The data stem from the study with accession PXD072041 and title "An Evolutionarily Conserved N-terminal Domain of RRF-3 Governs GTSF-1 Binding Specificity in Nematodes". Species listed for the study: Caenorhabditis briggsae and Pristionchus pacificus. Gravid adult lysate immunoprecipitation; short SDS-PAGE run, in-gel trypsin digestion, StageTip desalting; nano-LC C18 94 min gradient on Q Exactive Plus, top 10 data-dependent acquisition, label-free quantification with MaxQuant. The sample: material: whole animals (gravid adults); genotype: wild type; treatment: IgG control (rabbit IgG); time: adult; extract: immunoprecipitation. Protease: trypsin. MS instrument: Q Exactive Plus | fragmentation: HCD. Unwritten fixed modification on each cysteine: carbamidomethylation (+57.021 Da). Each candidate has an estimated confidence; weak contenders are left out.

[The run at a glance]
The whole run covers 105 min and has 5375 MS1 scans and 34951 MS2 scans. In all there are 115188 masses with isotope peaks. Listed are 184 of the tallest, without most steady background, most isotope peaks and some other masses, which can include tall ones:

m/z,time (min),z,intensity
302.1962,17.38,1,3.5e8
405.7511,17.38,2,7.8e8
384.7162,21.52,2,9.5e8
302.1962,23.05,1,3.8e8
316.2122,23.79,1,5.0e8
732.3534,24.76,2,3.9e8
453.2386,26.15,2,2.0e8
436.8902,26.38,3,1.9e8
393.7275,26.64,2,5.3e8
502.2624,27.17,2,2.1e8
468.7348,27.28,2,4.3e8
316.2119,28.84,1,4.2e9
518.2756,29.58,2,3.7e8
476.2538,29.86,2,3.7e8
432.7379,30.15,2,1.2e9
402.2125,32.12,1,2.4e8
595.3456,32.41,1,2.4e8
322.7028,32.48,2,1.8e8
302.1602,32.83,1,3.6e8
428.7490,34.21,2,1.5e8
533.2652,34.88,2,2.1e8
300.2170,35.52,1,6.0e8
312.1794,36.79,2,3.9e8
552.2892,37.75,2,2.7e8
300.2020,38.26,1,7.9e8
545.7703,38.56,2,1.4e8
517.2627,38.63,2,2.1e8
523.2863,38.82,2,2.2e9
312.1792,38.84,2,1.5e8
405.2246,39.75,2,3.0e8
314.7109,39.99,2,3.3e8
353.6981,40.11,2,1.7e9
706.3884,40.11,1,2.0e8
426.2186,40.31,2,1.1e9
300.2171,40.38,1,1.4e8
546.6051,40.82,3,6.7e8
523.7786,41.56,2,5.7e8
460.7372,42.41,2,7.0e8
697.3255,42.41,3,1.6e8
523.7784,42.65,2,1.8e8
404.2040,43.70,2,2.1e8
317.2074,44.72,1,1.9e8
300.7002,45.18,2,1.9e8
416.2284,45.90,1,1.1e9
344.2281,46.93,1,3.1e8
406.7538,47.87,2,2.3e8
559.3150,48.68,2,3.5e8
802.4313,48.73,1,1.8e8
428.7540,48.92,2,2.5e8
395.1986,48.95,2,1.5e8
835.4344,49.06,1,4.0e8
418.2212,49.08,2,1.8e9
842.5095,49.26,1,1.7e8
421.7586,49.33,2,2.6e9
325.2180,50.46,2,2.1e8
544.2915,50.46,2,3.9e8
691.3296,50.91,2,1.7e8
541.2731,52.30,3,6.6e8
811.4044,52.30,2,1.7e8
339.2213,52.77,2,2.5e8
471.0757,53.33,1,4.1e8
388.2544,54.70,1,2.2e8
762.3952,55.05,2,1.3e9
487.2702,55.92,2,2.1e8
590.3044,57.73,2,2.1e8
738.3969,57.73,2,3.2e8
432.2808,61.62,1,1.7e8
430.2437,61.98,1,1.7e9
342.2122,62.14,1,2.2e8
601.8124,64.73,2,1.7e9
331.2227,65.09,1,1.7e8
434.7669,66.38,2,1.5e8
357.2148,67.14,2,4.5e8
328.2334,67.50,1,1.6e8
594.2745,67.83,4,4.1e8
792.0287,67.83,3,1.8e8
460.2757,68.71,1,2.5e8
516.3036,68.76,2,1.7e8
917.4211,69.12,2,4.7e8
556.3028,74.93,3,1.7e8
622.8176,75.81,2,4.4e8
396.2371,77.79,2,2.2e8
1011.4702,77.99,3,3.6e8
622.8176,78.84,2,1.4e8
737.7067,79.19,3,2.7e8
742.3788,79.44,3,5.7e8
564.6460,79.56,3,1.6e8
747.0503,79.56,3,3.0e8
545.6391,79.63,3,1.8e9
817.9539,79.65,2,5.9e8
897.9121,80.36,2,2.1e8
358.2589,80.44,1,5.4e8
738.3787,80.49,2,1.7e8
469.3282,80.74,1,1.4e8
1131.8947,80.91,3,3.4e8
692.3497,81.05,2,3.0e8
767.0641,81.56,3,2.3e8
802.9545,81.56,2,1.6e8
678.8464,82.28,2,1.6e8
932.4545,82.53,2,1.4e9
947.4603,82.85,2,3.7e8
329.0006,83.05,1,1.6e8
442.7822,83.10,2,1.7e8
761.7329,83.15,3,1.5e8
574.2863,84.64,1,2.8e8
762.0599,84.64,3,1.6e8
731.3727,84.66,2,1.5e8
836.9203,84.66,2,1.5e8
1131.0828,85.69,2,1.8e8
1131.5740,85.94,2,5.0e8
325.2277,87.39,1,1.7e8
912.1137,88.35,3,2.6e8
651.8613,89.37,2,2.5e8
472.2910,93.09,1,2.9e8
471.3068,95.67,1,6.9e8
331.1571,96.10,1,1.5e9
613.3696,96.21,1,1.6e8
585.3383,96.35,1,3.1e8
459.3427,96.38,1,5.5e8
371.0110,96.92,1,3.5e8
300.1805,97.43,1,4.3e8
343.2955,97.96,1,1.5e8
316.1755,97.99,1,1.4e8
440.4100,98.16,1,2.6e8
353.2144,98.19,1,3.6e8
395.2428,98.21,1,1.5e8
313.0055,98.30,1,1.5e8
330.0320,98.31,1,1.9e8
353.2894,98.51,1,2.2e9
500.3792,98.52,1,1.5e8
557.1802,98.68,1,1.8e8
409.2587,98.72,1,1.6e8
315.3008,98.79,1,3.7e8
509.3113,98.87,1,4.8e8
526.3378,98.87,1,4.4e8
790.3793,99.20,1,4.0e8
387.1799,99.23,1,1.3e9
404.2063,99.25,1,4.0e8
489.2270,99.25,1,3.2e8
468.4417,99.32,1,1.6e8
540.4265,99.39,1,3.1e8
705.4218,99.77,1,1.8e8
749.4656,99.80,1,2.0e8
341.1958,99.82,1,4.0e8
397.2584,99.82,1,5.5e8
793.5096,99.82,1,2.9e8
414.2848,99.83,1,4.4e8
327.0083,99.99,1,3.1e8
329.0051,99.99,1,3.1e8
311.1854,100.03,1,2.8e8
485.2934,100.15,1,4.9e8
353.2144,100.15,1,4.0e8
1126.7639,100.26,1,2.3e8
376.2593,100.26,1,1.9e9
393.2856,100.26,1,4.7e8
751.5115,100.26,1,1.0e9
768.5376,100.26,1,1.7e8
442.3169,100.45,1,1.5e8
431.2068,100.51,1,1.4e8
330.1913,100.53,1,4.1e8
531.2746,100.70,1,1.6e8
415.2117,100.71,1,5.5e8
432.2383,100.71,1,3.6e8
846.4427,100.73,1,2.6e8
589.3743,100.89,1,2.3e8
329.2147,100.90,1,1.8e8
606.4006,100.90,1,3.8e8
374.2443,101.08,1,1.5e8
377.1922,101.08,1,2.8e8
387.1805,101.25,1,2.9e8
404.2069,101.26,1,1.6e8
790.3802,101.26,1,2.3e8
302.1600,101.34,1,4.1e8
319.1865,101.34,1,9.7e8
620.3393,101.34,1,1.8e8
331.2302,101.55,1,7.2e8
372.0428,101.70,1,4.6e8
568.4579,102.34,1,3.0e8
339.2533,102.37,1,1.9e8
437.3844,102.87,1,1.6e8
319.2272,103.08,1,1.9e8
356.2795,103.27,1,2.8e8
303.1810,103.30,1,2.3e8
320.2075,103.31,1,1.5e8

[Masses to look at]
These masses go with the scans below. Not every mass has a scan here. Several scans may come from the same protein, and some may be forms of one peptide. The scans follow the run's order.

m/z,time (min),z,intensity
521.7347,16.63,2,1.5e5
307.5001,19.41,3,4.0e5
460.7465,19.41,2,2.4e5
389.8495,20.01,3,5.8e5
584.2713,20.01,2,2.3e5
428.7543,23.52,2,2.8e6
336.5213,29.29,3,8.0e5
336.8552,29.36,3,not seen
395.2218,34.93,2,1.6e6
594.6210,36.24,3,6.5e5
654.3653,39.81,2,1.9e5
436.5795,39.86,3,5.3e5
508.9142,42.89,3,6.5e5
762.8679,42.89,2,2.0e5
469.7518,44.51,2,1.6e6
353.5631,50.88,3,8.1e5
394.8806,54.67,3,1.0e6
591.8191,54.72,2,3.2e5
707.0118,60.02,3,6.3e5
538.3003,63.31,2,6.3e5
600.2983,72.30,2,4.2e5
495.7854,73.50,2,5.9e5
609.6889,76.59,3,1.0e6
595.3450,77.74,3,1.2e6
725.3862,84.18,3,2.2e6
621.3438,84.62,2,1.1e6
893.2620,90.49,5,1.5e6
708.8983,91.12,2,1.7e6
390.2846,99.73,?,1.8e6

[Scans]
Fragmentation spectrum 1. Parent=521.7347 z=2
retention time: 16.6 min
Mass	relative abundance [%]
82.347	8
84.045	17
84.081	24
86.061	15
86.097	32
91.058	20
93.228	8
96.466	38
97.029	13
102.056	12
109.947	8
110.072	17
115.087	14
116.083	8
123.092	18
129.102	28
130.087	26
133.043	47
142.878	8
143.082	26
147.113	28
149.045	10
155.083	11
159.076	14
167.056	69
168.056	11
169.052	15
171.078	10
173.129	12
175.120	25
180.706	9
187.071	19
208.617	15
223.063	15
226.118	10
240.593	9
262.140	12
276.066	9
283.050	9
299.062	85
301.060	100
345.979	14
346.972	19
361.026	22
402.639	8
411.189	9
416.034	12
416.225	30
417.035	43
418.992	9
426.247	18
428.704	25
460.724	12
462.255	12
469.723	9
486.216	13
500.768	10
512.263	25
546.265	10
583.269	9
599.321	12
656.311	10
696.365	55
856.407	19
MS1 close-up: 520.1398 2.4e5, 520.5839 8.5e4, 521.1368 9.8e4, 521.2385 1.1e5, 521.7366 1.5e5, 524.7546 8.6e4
Peaks accounted for: y1 +K (147.113) | y2 +D (262.140) | y4 +SL (462.255) | y5 +H (599.321) | y6 +P (696.365) | y7 +C (856.407) | y7(2+) (428.704) | y8(2+) +D (486.216) | b2 +AD (187.071) | y1-H2O (129.102) | y1-NH3 (130.087) | a2 (159.076) | K-NH3 immonium (84.081) | L/I immonium (86.097) | H immonium (110.072) | C(cam) immonium (133.043)
Sequence: ADCPHSLDK
ID confidence: almost certain, 98%
Source protein: Glt-3 (WBGene00116986, A0A2A6CQ40, Pristionchus pacificus)

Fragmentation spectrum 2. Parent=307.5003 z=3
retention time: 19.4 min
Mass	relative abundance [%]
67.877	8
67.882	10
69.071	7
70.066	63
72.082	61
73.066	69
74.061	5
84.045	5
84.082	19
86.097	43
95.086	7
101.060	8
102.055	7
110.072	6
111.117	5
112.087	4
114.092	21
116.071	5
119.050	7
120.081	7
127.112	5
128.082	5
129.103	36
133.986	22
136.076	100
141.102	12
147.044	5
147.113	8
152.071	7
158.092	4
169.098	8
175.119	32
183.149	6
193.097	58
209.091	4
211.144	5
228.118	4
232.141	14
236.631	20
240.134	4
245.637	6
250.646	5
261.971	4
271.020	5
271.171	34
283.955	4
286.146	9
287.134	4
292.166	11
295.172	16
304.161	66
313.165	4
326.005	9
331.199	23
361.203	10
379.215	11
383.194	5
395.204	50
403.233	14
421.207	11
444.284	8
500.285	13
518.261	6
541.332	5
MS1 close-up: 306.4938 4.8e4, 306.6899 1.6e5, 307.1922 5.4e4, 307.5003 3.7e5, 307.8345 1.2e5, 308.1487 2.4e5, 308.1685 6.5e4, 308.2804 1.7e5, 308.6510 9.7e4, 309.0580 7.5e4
Peaks accounted for: y1 +R (175.119) | y2 +E (304.161) | y3 +V (403.233) | y4 +P (500.285) | y4(2+) (250.646) | y6(2+) +KE (379.215) | b2 +YK (292.166) | b3 +E (421.207) | b4 +P (518.261) | y1-NH3 (158.092) | y2-NH3 (287.134) | P immonium (70.066) | V immonium (72.082) | E-H2O immonium (84.045) | K-NH3 immonium (84.082) | E immonium (102.055) | R-NH3 immonium (112.087) | Y immonium (136.076)
Sequence: YKEPVER
ID confidence: almost certain, 99%
Source protein: Fatty acid desaturase domain-containing protein (WBGene00305044, A0A8R1V5F1, Pristionchus pacificus)

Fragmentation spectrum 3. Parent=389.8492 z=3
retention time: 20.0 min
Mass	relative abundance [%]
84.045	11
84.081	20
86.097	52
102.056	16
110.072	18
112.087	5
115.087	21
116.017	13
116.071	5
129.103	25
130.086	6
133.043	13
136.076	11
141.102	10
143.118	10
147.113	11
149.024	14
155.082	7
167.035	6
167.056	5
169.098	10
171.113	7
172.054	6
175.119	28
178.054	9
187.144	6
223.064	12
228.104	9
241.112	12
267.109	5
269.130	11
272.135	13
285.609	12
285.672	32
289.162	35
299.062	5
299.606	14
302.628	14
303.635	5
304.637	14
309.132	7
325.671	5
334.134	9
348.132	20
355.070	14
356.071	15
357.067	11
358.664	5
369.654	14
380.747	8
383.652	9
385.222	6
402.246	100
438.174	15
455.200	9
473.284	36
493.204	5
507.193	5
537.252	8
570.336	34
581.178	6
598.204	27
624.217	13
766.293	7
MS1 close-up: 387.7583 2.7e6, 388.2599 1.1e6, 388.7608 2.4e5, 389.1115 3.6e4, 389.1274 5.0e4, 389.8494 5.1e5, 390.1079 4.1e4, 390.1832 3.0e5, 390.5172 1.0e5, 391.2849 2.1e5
Peaks accounted for: y1 +R (175.119) | y2 +N (289.162) | y3 +I (402.246) | y4 +A (473.284) | y5 +P (570.336) | y5(2+) (285.672) | b3 +GNH (309.132) | b4 +E (438.174) | b5 +C (598.204) | b5(2+) (299.606) | b6(2+) +P (348.132) | b7 +A (766.293) | b7(2+) (383.652) | y2-NH3 (272.135) | y3-NH3 (385.222) | b5-NH3 (581.178) | internal PA-CO (141.102) | internal PA (169.098) | internal HE (267.109) | E-H2O immonium (84.045) | L/I immonium (86.097) | E immonium (102.056) | H immonium (110.072) | R-NH3 immonium (112.087) | C(cam) immonium (133.043)
Sequence: GNHECPAINR
ID confidence: almost certain, 99%
Source protein: Serine/threonine-protein phosphatase (L3Y34_002924, A0AAE9A4U7, Caenorhabditis briggsae)

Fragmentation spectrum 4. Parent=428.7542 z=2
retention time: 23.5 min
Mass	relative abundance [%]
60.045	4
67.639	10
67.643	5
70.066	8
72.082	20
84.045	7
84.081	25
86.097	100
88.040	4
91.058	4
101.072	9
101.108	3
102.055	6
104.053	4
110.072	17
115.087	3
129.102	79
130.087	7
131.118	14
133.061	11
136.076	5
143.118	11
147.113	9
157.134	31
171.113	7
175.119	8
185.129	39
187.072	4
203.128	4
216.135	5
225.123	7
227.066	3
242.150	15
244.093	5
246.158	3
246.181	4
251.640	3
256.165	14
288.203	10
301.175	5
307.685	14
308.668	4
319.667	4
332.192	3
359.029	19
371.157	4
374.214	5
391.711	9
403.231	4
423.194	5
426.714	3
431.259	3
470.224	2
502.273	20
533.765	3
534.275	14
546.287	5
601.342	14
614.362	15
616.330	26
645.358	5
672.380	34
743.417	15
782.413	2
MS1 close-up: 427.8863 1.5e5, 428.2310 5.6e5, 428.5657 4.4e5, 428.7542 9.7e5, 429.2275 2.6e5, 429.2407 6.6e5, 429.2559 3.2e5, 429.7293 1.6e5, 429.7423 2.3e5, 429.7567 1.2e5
Peaks accounted for: y1 +R (175.119) | y2 +A (246.158) | y3 +Q (374.214) | y4 +Q (502.273) | y4(2+) (251.640) | y5 +V (601.342) | y5(2+) (301.175) | y6 +A (672.380) | y7 +A (743.417) | b2 +LA (185.129) | b3 +A (256.165) | a2 (157.134) | internal AV-CO (143.118) | internal AV (171.113) | internal AAV (242.150) | V immonium (72.082) | Q-NH3 immonium (84.045) | L/I immonium (86.097) | Q immonium (101.072)
Sequence: LAAVQQAR
ID confidence: almost certain, 99%
Source protein: Importin subunit alpha (WBGene00273191, A0A2A6C585, Pristionchus pacificus)

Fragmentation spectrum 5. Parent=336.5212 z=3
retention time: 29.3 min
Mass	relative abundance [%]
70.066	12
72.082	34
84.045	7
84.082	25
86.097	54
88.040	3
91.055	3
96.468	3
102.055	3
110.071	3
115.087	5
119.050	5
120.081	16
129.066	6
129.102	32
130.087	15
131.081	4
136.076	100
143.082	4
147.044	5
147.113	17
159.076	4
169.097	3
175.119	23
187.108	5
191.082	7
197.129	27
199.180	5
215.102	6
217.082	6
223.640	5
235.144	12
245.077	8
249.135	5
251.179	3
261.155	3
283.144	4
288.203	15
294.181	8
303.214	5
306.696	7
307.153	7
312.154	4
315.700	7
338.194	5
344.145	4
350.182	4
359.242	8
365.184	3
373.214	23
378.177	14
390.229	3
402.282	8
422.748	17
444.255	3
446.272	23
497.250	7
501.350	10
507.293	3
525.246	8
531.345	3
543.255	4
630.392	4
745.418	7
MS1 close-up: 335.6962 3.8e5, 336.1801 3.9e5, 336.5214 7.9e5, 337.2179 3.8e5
Peaks accounted for: y1 +R (175.119) | y2 +K (303.214) | y3 +V (402.282) | y4 +V (501.350) | y4(2+) (251.179) | y5 +E (630.392) | y5(2+) (315.700) | y6 +D (745.418) | y6(2+) (373.214) | y7(2+) +V (422.748) | y5-H2O(2+) (306.696) | a2 (235.144) | internal VDE (344.145) | V immonium (72.082) | E-H2O immonium (84.045) | K-NH3 immonium (84.082) | D immonium (88.040) | E immonium (102.055) | Y immonium (136.076)
Sequence: YVDEVVKR
ID confidence: almost certain, 99%
Source protein: choline-phosphate cytidylyltransferase (WBGene00304995, A0A8R1Z8J4, Pristionchus pacificus)

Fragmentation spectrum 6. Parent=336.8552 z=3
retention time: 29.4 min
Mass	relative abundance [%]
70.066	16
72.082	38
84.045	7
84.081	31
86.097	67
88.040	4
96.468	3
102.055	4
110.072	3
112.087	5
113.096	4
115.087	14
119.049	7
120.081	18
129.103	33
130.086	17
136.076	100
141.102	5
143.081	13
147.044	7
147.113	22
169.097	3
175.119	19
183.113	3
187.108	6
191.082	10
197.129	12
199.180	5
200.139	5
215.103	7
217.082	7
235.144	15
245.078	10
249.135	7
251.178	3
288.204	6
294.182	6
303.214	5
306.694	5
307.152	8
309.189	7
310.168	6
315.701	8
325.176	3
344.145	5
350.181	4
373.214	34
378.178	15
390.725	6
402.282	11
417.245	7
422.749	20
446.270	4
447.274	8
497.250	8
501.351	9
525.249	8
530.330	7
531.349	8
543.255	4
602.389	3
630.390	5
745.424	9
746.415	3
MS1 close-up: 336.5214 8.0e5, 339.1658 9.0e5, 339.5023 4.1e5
Peaks accounted for: y1 +R (175.119) | y2 +K (303.214) | y3 +V (402.282) | y4 +V (501.351) | y4(2+) (251.178) | y5 +E (630.390) | y5(2+) (315.701) | y6 +D (745.424) | y6(2+) (373.214) | y7(2+) +V (422.749) | y5-H2O(2+) (306.694) | a2 (235.144) | internal VDE (344.145) | V immonium (72.082) | E-H2O immonium (84.045) | K-NH3 immonium (84.081) | D immonium (88.040) | E immonium (102.055) | R-NH3 immonium (112.087) | Y immonium (136.076)
Sequence: YVDEVVKR as its M+1 isotope
ID confidence: highly likely, 90%
Source protein: choline-phosphate cytidylyltransferase (WBGene00304995, A0A8R1Z8J4, Pristionchus pacificus)

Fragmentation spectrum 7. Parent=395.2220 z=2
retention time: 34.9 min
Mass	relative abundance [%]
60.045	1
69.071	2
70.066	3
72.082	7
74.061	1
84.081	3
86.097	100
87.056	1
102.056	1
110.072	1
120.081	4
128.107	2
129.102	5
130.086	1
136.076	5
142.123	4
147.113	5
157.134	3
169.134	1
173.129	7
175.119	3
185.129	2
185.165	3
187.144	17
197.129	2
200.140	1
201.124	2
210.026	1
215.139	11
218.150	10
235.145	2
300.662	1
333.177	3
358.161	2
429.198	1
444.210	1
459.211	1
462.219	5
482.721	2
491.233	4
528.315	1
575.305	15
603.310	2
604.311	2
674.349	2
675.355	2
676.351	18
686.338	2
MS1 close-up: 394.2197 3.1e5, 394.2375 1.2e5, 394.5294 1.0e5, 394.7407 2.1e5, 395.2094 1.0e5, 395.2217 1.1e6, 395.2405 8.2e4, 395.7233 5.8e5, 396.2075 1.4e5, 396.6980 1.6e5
Peaks accounted for: y1 +K (147.113) | y2 +A (218.150) | y3 +D (333.177) | y4 +E (462.219) | y5 +I (575.305) | y6 +T (676.351) | b2 +IT (215.139) | y1-H2O (129.102) | y1-NH3 (130.086) | y2-H2O (200.140) | y2-NH3 (201.124) | y4-H2O (444.210) | b2-H2O (197.129) | a2 (187.144) | internal IED (358.161) | internal IEDA (429.198) | internal TIED (459.211) | T immonium (74.061) | K-NH3 immonium (84.081) | L/I immonium (86.097) | E immonium (102.056)
Sequence: ITIEDAK
ID confidence: highly likely, 95%
Source protein: choline-phosphate cytidylyltransferase (WBGene00304995, A0A8R1Z8J4, Pristionchus pacificus)

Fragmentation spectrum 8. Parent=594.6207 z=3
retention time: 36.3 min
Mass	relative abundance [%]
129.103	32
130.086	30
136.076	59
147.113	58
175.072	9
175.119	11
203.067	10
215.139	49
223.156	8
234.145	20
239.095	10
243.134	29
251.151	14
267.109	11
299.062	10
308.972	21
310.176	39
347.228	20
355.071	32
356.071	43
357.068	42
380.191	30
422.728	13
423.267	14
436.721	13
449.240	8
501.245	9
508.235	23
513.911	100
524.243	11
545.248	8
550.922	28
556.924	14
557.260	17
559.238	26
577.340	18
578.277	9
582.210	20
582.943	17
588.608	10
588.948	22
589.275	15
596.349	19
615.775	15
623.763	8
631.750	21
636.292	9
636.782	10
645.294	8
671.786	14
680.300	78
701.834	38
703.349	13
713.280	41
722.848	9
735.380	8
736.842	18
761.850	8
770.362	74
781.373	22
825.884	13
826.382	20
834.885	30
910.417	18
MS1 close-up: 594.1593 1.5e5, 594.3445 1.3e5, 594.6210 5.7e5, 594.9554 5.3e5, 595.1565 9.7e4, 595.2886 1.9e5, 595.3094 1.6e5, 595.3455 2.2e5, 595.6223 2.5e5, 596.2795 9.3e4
Peaks accounted for: y1 +K (147.113) | y2 +Y (310.176) | y6 (781.373) | y7 +E (910.417) | y8(2+) +H (524.243) | y10(2+) +QN (645.294) | y11(2+) +L (701.834) | y12(2+) +H (770.362) | y12(3+) (513.911) | y13(2+) +E (834.885) | y13(3+) (556.924) | b2 +IE (243.134) | b3 +H (380.191) | b6 +LQN (735.380) | b7(2+) +H (436.721) | b8(2+) +E (501.245) | b11(2+) +NED (680.300) | b12(2+) +I (736.842) | y1-H2O (129.103) | y1-NH3 (130.086) | y10-H2O(2+) (636.292) | y10-NH3(2+) (636.782) | y12-NH3(2+) (761.850) | y13-H2O(2+) (825.884) | b11-NH3(2+) (671.786) | a2 (215.139) | p-NH3(3+) (588.948) | internal HL-CO (223.156) | internal HL (251.151) | internal EH (267.109) | Y immonium (136.076) | y13(3+) isotope (557.260) | y13-H2O(2+) isotope (826.382)
Sequence: IEHLQNHENEDIYK
ID confidence: almost certain, 99%
Source protein: Importin subunit alpha (WBGene00273191, A0A2A6C585, Pristionchus pacificus)

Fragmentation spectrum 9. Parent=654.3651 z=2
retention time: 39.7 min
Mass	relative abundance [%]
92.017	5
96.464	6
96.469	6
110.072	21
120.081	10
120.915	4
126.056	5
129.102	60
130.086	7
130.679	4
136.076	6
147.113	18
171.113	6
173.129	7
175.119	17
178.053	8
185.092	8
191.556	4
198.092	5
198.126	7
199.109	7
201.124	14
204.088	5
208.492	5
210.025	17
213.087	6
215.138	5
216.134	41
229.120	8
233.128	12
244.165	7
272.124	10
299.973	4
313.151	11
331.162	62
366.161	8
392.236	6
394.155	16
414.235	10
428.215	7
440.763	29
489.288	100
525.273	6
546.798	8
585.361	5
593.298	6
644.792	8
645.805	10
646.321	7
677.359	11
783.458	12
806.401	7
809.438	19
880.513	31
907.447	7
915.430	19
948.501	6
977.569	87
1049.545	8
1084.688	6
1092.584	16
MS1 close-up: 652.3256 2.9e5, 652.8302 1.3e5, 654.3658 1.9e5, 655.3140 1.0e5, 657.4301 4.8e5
Peaks accounted for: y1 +K (147.113) | y5 (585.361) | y7 +PT (783.458) | y7(2+) (392.236) | y8 +P (880.513) | y8(2+) (440.763) | y9 +P (977.569) | y9(2+) (489.288) | y10 +D (1092.584) | y10(2+) (546.798) | b2 +SK (216.134) | b3 +D (331.162) | b4 +P (428.215) | b5 +P (525.273) | y1-H2O (129.102) | y1-NH3 (130.086) | b2-H2O (198.126) | b2-NH3 (199.109) | b3-H2O (313.151) | internal DP-CO (185.092) | internal DP (213.087)
Sequence: SKDPPPTPEIVK
ID confidence: almost certain, 99%
Source protein: Importin subunit alpha (WBGene00273191, A0A2A6C585, Pristionchus pacificus)

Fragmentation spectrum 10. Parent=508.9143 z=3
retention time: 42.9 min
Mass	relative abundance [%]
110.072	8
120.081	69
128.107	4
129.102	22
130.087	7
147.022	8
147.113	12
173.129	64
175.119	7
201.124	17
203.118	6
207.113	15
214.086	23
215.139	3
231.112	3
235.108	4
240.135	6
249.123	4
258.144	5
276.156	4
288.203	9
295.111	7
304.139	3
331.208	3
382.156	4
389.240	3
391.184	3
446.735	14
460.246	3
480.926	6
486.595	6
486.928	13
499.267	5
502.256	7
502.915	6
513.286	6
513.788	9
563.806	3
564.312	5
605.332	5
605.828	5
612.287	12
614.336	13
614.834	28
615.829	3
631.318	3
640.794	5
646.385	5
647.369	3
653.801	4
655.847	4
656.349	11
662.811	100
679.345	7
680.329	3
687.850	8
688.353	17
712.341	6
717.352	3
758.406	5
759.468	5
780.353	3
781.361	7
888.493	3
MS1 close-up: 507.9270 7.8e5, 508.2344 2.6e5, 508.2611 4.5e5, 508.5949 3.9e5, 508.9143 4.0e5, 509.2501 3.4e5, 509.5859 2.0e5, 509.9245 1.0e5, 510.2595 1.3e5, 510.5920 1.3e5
Peaks accounted for: y1 +R (175.119) | y3 +GV (331.208) | y4 +E (460.246) | y7(2+) +ERF (446.735) | y10(2+) +SED (612.287) | y11(2+) +T (662.811) | y12(2+) +V (712.341) | b2 +TV (201.124) | y11-H2O(2+) (653.801) | a2 (173.129) | p-H2O(3+) (502.915) | F immonium (120.081)
Sequence: TVTSEDERFEGVR
ID confidence: highly likely, 85%
Source protein: choline-phosphate cytidylyltransferase (WBGene00304995, A0A8R1Z8J4, Pristionchus pacificus)

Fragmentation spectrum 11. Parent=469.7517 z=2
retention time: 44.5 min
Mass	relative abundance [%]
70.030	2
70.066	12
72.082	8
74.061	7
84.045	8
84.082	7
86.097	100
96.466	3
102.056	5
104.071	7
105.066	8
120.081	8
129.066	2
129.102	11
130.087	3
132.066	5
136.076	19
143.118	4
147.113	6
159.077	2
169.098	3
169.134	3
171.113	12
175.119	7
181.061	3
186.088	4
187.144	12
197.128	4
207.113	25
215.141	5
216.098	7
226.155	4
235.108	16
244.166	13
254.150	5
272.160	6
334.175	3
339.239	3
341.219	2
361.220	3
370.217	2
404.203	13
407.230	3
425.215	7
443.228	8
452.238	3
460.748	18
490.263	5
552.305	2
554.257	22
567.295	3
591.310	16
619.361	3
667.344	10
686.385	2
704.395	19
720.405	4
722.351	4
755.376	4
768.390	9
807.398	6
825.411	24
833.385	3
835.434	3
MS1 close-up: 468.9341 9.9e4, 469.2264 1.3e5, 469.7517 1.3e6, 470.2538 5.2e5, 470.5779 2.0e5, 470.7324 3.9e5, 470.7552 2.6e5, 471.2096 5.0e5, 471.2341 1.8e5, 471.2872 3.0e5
Peaks accounted for: y1 +R (175.119) | y3 +SY (425.215) | y4 +E (554.257) | y5 +I (667.344) | y5(2+) (334.175) | y6 +T (768.390) | y7 +G (825.411) | b2 +IG (171.113) | b3 +T (272.160) | y7-H2O (807.398) | y7-H2O(2+) (404.203) | b3-H2O (254.150) | a2 (143.118) | a3 (244.166) | p-H2O(2+) (460.748) | internal GT (159.077) | internal TI-CO (187.144) | internal TI-H2O (197.128) | internal TI (215.141) | T immonium (74.061) | E-H2O immonium (84.045) | L/I immonium (86.097) | E immonium (102.056) | Y immonium (136.076)
Sequence: IGTIESYR
ID confidence: highly likely, 90%
Source protein: Glt-3 (WBGene00116986, A0A2A6CQ40, Pristionchus pacificus)

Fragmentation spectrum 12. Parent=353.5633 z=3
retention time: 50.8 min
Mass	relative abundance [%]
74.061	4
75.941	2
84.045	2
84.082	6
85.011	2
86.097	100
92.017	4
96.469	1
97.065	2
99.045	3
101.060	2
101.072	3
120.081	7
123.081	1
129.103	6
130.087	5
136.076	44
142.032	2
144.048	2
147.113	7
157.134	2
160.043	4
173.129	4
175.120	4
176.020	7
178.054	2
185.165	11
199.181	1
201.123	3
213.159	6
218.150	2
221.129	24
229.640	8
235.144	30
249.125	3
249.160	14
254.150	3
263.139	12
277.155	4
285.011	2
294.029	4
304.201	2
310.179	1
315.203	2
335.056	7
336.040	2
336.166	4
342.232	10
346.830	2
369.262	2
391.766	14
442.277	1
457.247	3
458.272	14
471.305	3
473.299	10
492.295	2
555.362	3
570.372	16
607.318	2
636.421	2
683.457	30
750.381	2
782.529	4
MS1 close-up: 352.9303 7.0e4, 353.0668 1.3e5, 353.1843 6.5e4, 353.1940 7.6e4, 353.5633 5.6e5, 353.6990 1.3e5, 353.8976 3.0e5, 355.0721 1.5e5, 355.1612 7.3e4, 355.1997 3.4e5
Peaks accounted for: y1 +K (147.113) | y1(2+) (74.061) | y2 +A (218.150) | y3 +P (315.203) | y4 +R (471.305) | y5 +V (570.372) | y6 +L (683.457) | y6(2+) (342.232) | y7 +V (782.529) | y7(2+) (391.766) | y8(2+) +Y (473.299) | b2 +IY (277.155) | y1-H2O (129.103) | y1-NH3 (130.087) | y2-NH3 (201.123) | a2 (249.160) | internal VL-CO (185.165) | internal VL (213.159) | internal YV-CO (235.144) | internal YV (263.139) | internal LVR (369.262) | K-NH3 immonium (84.082) | L/I immonium (86.097) | Y immonium (136.076)
Sequence: IYVLVRPAK
ID confidence: more likely than not, 75%
Other candidates: LYVLVRPAK, less likely, 25%
Source protein: Glt-3 (WBGene00116986, A0A2A6CQ40, Pristionchus pacificus)

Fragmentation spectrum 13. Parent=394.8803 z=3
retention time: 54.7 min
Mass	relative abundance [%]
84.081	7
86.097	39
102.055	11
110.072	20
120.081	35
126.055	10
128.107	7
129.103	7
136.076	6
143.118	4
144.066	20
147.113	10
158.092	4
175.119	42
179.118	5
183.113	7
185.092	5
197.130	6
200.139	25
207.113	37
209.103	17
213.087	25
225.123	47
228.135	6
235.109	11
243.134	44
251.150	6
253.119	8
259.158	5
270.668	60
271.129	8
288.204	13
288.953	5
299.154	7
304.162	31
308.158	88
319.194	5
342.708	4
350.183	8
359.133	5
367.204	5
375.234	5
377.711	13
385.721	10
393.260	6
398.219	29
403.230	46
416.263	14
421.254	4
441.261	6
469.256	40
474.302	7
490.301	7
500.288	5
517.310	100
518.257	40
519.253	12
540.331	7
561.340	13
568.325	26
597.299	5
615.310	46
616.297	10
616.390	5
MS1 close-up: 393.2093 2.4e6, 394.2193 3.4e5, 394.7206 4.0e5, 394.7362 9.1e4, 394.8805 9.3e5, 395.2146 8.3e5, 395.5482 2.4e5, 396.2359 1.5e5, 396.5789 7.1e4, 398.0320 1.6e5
Peaks accounted for: y1 +R (175.119) | y2 +E (304.162) | y3 +V (403.230) | y4 +D (518.257) | y5 +P (615.310) | y5(2+) (308.158) | b3 +FLH (398.219) | b4 +A (469.256) | b5 +V (568.325) | y1-NH3 (158.092) | y5-H2O (597.299) | y5-H2O(2+) (299.154) | a4 (441.261) | a5 (540.331) | internal PD-CO (185.092) | internal VP (197.130) | internal HA (209.103) | internal PD (213.087) | internal LH (251.150) | internal LHAV (421.254) | L/I immonium (86.097) | E immonium (102.055) | H immonium (110.072) | F immonium (120.081)
Sequence: FLHAVPDVER
ID confidence: almost certain, 99%
Source protein: Glt-3 (WBGene00116986, A0A2A6CQ40, Pristionchus pacificus)

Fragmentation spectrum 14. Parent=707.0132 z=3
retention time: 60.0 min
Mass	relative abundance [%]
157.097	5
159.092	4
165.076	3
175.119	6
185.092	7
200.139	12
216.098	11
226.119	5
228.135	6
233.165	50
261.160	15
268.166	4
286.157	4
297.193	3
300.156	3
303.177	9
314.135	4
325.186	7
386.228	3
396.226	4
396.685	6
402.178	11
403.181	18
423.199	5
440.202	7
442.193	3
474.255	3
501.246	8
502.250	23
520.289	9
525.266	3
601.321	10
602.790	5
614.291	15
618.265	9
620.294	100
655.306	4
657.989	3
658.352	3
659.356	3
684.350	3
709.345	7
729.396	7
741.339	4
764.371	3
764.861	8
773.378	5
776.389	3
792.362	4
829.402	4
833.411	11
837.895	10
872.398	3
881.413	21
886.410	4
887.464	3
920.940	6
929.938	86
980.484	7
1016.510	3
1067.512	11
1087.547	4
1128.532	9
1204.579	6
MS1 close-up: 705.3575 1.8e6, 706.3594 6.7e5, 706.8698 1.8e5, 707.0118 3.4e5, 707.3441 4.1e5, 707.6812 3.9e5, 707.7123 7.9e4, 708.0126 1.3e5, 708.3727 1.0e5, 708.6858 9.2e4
Peaks accounted for: y1 +R (175.119) | y2 +Q (303.177) | y7 (776.389) | y8 +G (833.411) | y9 +F (980.484) | y10 +S (1067.512) | y11 +H (1204.579) | y11(2+) (602.790) | y14(2+) +GGV (709.345) | y15(2+) +Q (773.378) | y16(2+) +E (837.895) | y17(2+) +S (881.413) | y18(2+) +P (929.938) | y18(3+) (620.294) | y19(3+) +L (657.989) | b2 +FL (261.160) | y15-H2O(2+) (764.371) | y15-NH3(2+) (764.861) | y17-H2O(2+) (872.398) | y18-H2O(2+) (920.940) | a2 (233.165) | internal GV (157.097) | internal PS (185.092) | internal PSE (314.135) | internal PSEQ (442.193)
Sequence: FLPSEQGGVHSFGGSTVEQR
ID confidence: almost certain, 99%
Source protein: Derlin (WBGene00099246, A0A2A6CA31, Pristionchus pacificus)

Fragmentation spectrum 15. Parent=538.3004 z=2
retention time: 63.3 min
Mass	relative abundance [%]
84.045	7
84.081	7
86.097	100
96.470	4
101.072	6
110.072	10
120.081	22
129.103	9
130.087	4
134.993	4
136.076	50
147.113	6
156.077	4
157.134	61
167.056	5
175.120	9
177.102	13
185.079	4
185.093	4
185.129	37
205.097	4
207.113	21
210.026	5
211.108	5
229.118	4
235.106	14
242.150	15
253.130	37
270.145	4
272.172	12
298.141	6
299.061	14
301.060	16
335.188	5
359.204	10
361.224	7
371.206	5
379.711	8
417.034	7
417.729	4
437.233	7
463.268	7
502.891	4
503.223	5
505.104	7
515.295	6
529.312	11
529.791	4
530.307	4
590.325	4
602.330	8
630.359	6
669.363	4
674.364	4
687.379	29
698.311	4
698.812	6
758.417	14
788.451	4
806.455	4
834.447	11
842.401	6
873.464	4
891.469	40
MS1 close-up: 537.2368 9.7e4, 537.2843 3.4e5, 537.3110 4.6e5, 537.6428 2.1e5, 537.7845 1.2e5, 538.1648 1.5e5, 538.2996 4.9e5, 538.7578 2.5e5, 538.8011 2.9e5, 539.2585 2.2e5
Peaks accounted for: y1 +R (175.120) | y2 +P (272.172) | y5 +GTV (529.312) | y6 +T (630.359) | y7 +G (687.379) | y8 +F (834.447) | y8(2+) (417.729) | y9 +G (891.469) | b2 +AL (185.129) | b3 +G (242.150) | y7-H2O (669.363) | y7-H2O(2+) (335.188) | y9-H2O (873.464) | y9-H2O(2+) (437.233) | b4-H2O (371.206) | a2 (157.134) | p-NH3(2+) (529.791) | internal GF-CO (177.102) | internal GF (205.097) | L/I immonium (86.097) | F immonium (120.081)
Sequence: ALGFGTGTVPR
ID confidence: almost certain, 99%
Source protein: Glt-3 (WBGene00116986, A0A2A6CQ40, Pristionchus pacificus)

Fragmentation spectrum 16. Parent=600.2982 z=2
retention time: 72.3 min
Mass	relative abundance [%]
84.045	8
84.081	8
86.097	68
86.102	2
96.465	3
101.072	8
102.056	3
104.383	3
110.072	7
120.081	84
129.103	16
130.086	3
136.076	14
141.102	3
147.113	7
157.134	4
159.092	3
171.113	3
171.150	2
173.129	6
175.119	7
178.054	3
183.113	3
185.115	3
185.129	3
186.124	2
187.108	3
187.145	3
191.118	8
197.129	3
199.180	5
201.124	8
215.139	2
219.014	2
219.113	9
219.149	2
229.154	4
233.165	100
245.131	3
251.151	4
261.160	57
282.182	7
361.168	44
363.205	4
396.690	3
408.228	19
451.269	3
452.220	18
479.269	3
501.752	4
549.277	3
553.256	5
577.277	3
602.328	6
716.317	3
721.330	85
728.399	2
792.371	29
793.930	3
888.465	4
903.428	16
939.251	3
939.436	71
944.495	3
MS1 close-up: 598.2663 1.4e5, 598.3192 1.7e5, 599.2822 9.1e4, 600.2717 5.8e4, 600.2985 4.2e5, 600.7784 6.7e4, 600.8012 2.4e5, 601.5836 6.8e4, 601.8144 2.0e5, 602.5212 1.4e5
Peaks accounted for: y1 +R (175.119) | y6 (721.330) | y6(2+) (361.168) | y7 +A (792.371) | y7(2+) (396.690) | y8 +F (939.436) | b2 +FI (261.160) | b3 +F (408.228) | b4 +A (479.269) | a2 (233.165) | a4 (451.269) | internal FA-CO (191.118) | internal FA (219.113) | L/I immonium (86.097) | F immonium (120.081)
Sequence: FIFAPCTSTR
ID confidence: almost certain, 98%
Source protein: a variant or close relative of Glt-3 (WBGene00116986, A0A2A6CQ40, Pristionchus pacificus)

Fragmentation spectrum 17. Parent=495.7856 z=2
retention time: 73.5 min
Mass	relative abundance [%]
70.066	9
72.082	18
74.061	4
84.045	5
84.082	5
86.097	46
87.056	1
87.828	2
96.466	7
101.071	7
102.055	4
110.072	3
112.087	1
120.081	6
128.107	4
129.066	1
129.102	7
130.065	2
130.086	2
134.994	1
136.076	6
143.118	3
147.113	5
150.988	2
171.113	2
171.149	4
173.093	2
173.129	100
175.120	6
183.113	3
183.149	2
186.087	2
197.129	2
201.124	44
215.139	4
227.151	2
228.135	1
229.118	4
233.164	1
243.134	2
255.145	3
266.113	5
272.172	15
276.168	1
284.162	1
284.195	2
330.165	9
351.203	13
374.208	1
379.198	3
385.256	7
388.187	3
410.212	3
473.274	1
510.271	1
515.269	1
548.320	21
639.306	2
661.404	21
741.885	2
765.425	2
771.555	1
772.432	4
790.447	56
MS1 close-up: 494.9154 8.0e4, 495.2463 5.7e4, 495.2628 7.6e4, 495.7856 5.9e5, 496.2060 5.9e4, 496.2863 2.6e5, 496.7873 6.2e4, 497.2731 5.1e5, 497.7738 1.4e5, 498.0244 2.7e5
Peaks accounted for: y1 +R (175.120) | y2 +P (272.172) | y3 +I (385.256) | y4 +Y (548.320) | y5 +L (661.404) | y6 +E (790.447) | b2 +TV (201.124) | b3 +E (330.165) | y2-NH3 (255.145) | y6-H2O (772.432) | b2-H2O (183.113) | a1 (74.061) | a2 (173.129) | internal EL-CO (215.139) | internal VE (229.118) | internal EL (243.134) | internal YIP (374.208) | P immonium (70.066) | V immonium (72.082) | E-H2O immonium (84.045) | L/I immonium (86.097) | E immonium (102.055) | R-NH3 immonium (112.087) | Y immonium (136.076)
Sequence: TVELYIPR
ID confidence: almost certain, 99%
Source protein: Derlin (WBGene00099246, A0A2A6CA31, Pristionchus pacificus)

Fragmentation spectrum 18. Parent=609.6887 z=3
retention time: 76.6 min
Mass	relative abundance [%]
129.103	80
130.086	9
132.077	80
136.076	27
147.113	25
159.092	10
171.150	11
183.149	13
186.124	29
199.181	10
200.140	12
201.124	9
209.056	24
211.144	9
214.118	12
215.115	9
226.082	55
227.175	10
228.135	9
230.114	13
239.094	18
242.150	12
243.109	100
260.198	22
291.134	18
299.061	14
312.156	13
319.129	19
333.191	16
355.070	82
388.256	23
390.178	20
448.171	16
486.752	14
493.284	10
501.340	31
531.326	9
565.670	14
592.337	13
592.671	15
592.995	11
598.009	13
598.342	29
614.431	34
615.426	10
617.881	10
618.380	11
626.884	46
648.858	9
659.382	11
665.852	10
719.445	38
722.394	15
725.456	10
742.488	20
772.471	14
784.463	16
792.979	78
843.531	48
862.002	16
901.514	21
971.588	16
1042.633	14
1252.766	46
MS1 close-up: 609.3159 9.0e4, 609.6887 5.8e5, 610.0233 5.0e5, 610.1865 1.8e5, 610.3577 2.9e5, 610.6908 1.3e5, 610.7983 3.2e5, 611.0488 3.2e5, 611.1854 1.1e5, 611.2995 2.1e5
Peaks accounted for: y1 +K (147.113) | y2 +L (260.198) | y3 +Q (388.256) | y4 +I (501.340) | y6 +QL (742.488) | y7 +T (843.531) | y8 +Q (971.588) | y9 +A (1042.633) | y11 +PL (1252.766) | y11(2+) (626.884) | y13(2+) +GK (719.445) | y14(2+) +F (792.979) | b2 +NQ (243.109) | b3 +F (390.178) | y1-H2O (129.103) | y1-NH3 (130.086) | y6-NH3 (725.456) | y11-H2O(2+) (617.881) | y14-NH3(2+) (784.463) | b2-NH3 (226.082) | a2 (215.115) | internal PL-CO (183.149) | internal GK (186.124) | internal LI-CO (199.181) | internal PL (211.144) | internal LI (227.175) | internal QT (230.114) | internal QL (242.150) | internal FGK (333.191) | y11-H2O(2+) isotope (618.380)
Sequence: NQFGKPLAQTQLIQLK
ID confidence: almost certain, 99%
Source protein: glutaryl-CoA dehydrogenase (ETF) (WBGene00305156, A0A8R1V3E4, Pristionchus pacificus)

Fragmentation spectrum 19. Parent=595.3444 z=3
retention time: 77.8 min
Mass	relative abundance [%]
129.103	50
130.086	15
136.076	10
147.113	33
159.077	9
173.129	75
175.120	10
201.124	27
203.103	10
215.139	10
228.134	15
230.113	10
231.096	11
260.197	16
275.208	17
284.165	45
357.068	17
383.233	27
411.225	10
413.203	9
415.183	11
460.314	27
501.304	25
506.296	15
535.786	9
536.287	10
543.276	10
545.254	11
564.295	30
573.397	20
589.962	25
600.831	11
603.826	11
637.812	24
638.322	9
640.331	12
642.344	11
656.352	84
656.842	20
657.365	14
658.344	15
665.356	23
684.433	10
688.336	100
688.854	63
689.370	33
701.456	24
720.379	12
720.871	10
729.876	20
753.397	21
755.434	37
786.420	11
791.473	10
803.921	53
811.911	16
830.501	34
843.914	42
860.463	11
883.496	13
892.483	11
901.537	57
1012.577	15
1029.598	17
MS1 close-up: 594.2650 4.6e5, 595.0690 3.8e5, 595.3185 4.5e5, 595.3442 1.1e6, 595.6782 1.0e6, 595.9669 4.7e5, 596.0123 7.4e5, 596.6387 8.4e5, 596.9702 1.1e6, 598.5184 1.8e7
Peaks accounted for: y1 +K (147.113) | y2 +I (260.197) | y4 +SI (460.314) | y5 +I (573.397) | y6 +Q (701.456) | y7 +E (830.501) | y8 +A (901.537) | y9 +Q (1029.598) | b5 (543.276) | b7 +LV (755.434) | b8 +Q (883.496) | y1-H2O (129.103) | y1-NH3 (130.086) | y6-NH3 (684.433) | y9-NH3 (1012.577) | y9-H2O(2+) (506.296) | internal DEGL (415.183)
Sequence: LKDEGLVQAEQISIIK
ID confidence: almost certain, 99%
Source protein: glutaryl-CoA dehydrogenase (ETF) (WBGene00305156, A0A8R1V3E4, Pristionchus pacificus)

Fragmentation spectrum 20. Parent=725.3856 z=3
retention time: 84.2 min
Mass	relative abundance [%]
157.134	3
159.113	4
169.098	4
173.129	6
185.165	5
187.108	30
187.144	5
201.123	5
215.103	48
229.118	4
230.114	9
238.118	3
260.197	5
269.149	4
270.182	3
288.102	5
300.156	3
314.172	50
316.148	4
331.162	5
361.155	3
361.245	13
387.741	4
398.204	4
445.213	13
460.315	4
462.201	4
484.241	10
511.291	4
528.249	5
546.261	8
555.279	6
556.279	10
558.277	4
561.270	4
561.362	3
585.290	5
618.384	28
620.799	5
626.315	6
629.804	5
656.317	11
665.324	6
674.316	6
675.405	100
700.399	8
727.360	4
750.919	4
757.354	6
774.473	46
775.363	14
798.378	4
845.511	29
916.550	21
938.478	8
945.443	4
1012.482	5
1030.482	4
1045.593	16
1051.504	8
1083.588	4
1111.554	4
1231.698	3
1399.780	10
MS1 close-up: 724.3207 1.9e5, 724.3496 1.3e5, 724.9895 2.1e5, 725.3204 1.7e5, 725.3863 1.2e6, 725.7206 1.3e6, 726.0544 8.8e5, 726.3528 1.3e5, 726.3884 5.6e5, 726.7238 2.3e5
Peaks accounted for: none
Sequence: no confident match

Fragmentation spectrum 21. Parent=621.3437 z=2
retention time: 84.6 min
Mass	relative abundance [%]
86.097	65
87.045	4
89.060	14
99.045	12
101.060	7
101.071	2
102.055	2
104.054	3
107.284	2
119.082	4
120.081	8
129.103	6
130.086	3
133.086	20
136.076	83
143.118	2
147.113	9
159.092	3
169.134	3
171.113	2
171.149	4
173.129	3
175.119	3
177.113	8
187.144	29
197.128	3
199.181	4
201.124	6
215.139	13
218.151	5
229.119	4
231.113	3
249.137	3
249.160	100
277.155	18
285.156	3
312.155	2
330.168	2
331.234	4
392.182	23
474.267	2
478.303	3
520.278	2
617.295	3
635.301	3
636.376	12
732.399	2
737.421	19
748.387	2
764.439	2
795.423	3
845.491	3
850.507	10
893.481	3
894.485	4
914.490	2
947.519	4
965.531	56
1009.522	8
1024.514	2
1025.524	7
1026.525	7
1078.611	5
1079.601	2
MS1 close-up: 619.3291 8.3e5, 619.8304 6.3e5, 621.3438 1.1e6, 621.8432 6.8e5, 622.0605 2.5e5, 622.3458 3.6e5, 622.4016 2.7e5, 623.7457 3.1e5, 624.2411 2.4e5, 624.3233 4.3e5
Peaks accounted for: y1 +K (147.113) | y2 +A (218.151) | y3 +L (331.234) | y4 +F (478.303) | y6 +GT (636.376) | y7 +T (737.421) | y8 +L (850.507) | y9 +D (965.531) | y10 +I (1078.611) | b2 +YI (277.155) | b3 +D (392.182) | y1-H2O (129.103) | y1-NH3 (130.086) | y2-NH3 (201.124) | y9-H2O (947.519) | y9-H2O(2+) (474.267) | a2 (249.160) | internal LT-CO (187.144) | internal LT-H2O (197.128) | internal LT (215.139) | internal ID (229.119) | internal DLT-H2O (312.155) | internal DLT (330.168) | L/I immonium (86.097) | F immonium (120.081) | Y immonium (136.076)
Sequence: YIDLTGTFLAK
ID confidence: almost certain, 99%
Source protein: Glt-3 (WBGene00116986, A0A2A6CQ40, Pristionchus pacificus)

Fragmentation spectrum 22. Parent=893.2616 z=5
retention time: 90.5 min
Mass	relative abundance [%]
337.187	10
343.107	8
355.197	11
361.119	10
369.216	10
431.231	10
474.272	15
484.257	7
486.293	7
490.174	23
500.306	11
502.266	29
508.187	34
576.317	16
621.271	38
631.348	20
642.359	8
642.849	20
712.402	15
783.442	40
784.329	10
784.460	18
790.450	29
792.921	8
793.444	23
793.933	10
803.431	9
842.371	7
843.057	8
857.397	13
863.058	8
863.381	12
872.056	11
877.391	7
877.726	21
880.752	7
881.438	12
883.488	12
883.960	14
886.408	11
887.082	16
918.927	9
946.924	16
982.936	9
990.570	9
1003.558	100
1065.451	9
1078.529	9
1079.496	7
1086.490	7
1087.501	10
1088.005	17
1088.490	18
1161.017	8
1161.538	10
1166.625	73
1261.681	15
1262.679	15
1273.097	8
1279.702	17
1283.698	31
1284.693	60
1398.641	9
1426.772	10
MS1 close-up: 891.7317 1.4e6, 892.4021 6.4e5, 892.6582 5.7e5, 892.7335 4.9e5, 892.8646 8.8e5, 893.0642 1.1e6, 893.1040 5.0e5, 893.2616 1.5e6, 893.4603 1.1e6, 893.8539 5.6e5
Peaks accounted for: none
Sequence: not identified

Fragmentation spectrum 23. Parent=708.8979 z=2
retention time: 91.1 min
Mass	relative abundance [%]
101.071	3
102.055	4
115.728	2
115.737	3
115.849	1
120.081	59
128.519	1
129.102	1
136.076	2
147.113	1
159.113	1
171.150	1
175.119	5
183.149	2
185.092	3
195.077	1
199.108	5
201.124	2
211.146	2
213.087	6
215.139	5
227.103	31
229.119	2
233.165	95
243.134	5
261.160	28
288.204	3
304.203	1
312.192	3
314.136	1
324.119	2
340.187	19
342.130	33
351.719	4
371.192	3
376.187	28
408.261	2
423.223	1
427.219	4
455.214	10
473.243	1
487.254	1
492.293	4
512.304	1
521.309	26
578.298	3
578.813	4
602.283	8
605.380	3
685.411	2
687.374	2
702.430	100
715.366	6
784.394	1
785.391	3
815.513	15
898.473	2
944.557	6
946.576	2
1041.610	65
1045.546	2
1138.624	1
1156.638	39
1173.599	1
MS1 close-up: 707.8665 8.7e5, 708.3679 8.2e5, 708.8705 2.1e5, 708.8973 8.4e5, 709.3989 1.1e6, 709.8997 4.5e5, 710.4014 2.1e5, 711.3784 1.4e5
Peaks accounted for: y1 +R (175.119) | y2 +L (288.204) | y4 +GF (492.293) | y5 +I (605.380) | y6 +P (702.430) | y6(2+) (351.719) | y7 +I (815.513) | y7(2+) (408.261) | y8 +E (944.557) | y9 +P (1041.610) | y9(2+) (521.309) | y10 +D (1156.638) | b2 +FI (261.160) | b3 +D (376.187) | b4 +P (473.243) | b5 +E (602.283) | b6 +I (715.366) | y9-H2O(2+) (512.304) | y10-H2O (1138.624) | a2 (233.165) | a6 (687.374) | internal IP-CO (183.149) | internal DP-CO (185.092) | internal PE-CO (199.108) | internal ID-CO (201.124) | internal IP (211.146) | internal DP (213.087) | internal EI-CO (215.139) | internal PE (227.103) | internal ID (229.119) | internal EI (243.134) | internal DPE-H2O (324.119) | internal PEI (340.187) | internal DPE (342.130) | internal IDPE (455.214) | E immonium (102.055) | F immonium (120.081)
Sequence: FIDPEIPIGFLR
ID confidence: almost certain, 99%
Source protein: Importin subunit alpha (WBGene00273191, A0A2A6C585, Pristionchus pacificus)

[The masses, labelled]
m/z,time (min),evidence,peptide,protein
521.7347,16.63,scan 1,ADCPHSLDK,Glt-3 (A0A2A6CQ40)
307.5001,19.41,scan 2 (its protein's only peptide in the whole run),YKEPVER,Fatty acid desaturase domain-containing protein (A0A8R1V5F1) (rests on one peptide)
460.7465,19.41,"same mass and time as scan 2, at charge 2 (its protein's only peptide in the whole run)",YKEPVER,Fatty acid desaturase domain-containing protein (A0A8R1V5F1) (rests on one peptide)
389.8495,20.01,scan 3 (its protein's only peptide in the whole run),GNHECPAINR,Serine/threonine-protein phosphatase (A0AAE9A4U7) (rests on one peptide)
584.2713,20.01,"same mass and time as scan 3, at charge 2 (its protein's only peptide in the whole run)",GNHECPAINR,Serine/threonine-protein phosphatase (A0AAE9A4U7) (rests on one peptide)
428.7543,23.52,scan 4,LAAVQQAR,Importin subunit alpha (A0A2A6C585)
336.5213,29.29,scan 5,YVDEVVKR,choline-phosphate cytidylyltransferase (A0A8R1Z8J4)
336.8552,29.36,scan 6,YVDEVVKR as its M+1 isotope,choline-phosphate cytidylyltransferase (A0A8R1Z8J4)
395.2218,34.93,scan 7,ITIEDAK,choline-phosphate cytidylyltransferase (A0A8R1Z8J4)
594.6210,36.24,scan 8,IEHLQNHENEDIYK,Importin subunit alpha (A0A2A6C585)
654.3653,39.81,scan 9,SKDPPPTPEIVK,Importin subunit alpha (A0A2A6C585)
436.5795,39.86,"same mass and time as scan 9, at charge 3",SKDPPPTPEIVK,Importin subunit alpha (A0A2A6C585)
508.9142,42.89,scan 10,TVTSEDERFEGVR,choline-phosphate cytidylyltransferase (A0A8R1Z8J4)
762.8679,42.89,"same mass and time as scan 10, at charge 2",TVTSEDERFEGVR,choline-phosphate cytidylyltransferase (A0A8R1Z8J4)
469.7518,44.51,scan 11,IGTIESYR,Glt-3 (A0A2A6CQ40)
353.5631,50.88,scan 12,IYVLVRPAK (I or L uncertain),Glt-3 (A0A2A6CQ40)
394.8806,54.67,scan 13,FLHAVPDVER,Glt-3 (A0A2A6CQ40)
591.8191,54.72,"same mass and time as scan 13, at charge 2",FLHAVPDVER,Glt-3 (A0A2A6CQ40)
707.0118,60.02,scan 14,FLPSEQGGVHSFGGSTVEQR,Derlin (A0A2A6CA31)
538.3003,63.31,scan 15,ALGFGTGTVPR,Glt-3 (A0A2A6CQ40)
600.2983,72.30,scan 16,FIFAPCTSTR,a variant or close relative of Glt-3 (A0A2A6CQ40)
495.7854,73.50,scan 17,TVELYIPR,Derlin (A0A2A6CA31)
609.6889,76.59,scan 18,NQFGKPLAQTQLIQLK,glutaryl-CoA dehydrogenase (ETF) (A0A8R1V3E4)
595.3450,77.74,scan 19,LKDEGLVQAEQISIIK,glutaryl-CoA dehydrogenase (ETF) (A0A8R1V3E4)
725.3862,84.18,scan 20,not assigned,-
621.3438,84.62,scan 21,YIDLTGTFLAK,Glt-3 (A0A2A6CQ40)
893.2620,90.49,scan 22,not assigned,-
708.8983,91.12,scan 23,FIDPEIPIGFLR,Importin subunit alpha (A0A2A6C585)
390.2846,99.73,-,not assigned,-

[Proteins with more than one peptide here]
- Scans 1, 11, 12, 13, 15, 16 and 21: 7 peptides of Glt-3 (WBGene00116986, A0A2A6CQ40, Pristionchus pacificus) or of its close relatives.
- Scans 4, 8, 9 and 23: 4 peptides of Importin subunit alpha (WBGene00273191, A0A2A6C585, Pristionchus pacificus). These scans cover residues 87-94, 204-215, 227-238 and 459-472 of its 525 residues.
- Scans 5, 6, 7 and 10: 3 peptides of choline-phosphate cytidylyltransferase (WBGene00304995, A0A8R1Z8J4, Pristionchus pacificus). These scans cover residues 73-79, 135-147 and 151-158 of its 346 residues.
- Scans 14 and 17: 2 peptides of Derlin (WBGene00099246, A0A2A6CA31, Pristionchus pacificus). These scans cover residues 209-228 and 266-273 of its 342 residues.
- Scans 18 and 19: 2 peptides of glutaryl-CoA dehydrogenase (ETF) (WBGene00305156, A0A8R1V3E4, Pristionchus pacificus). These scans cover residues 297-312 and 333-348 of its 412 residues.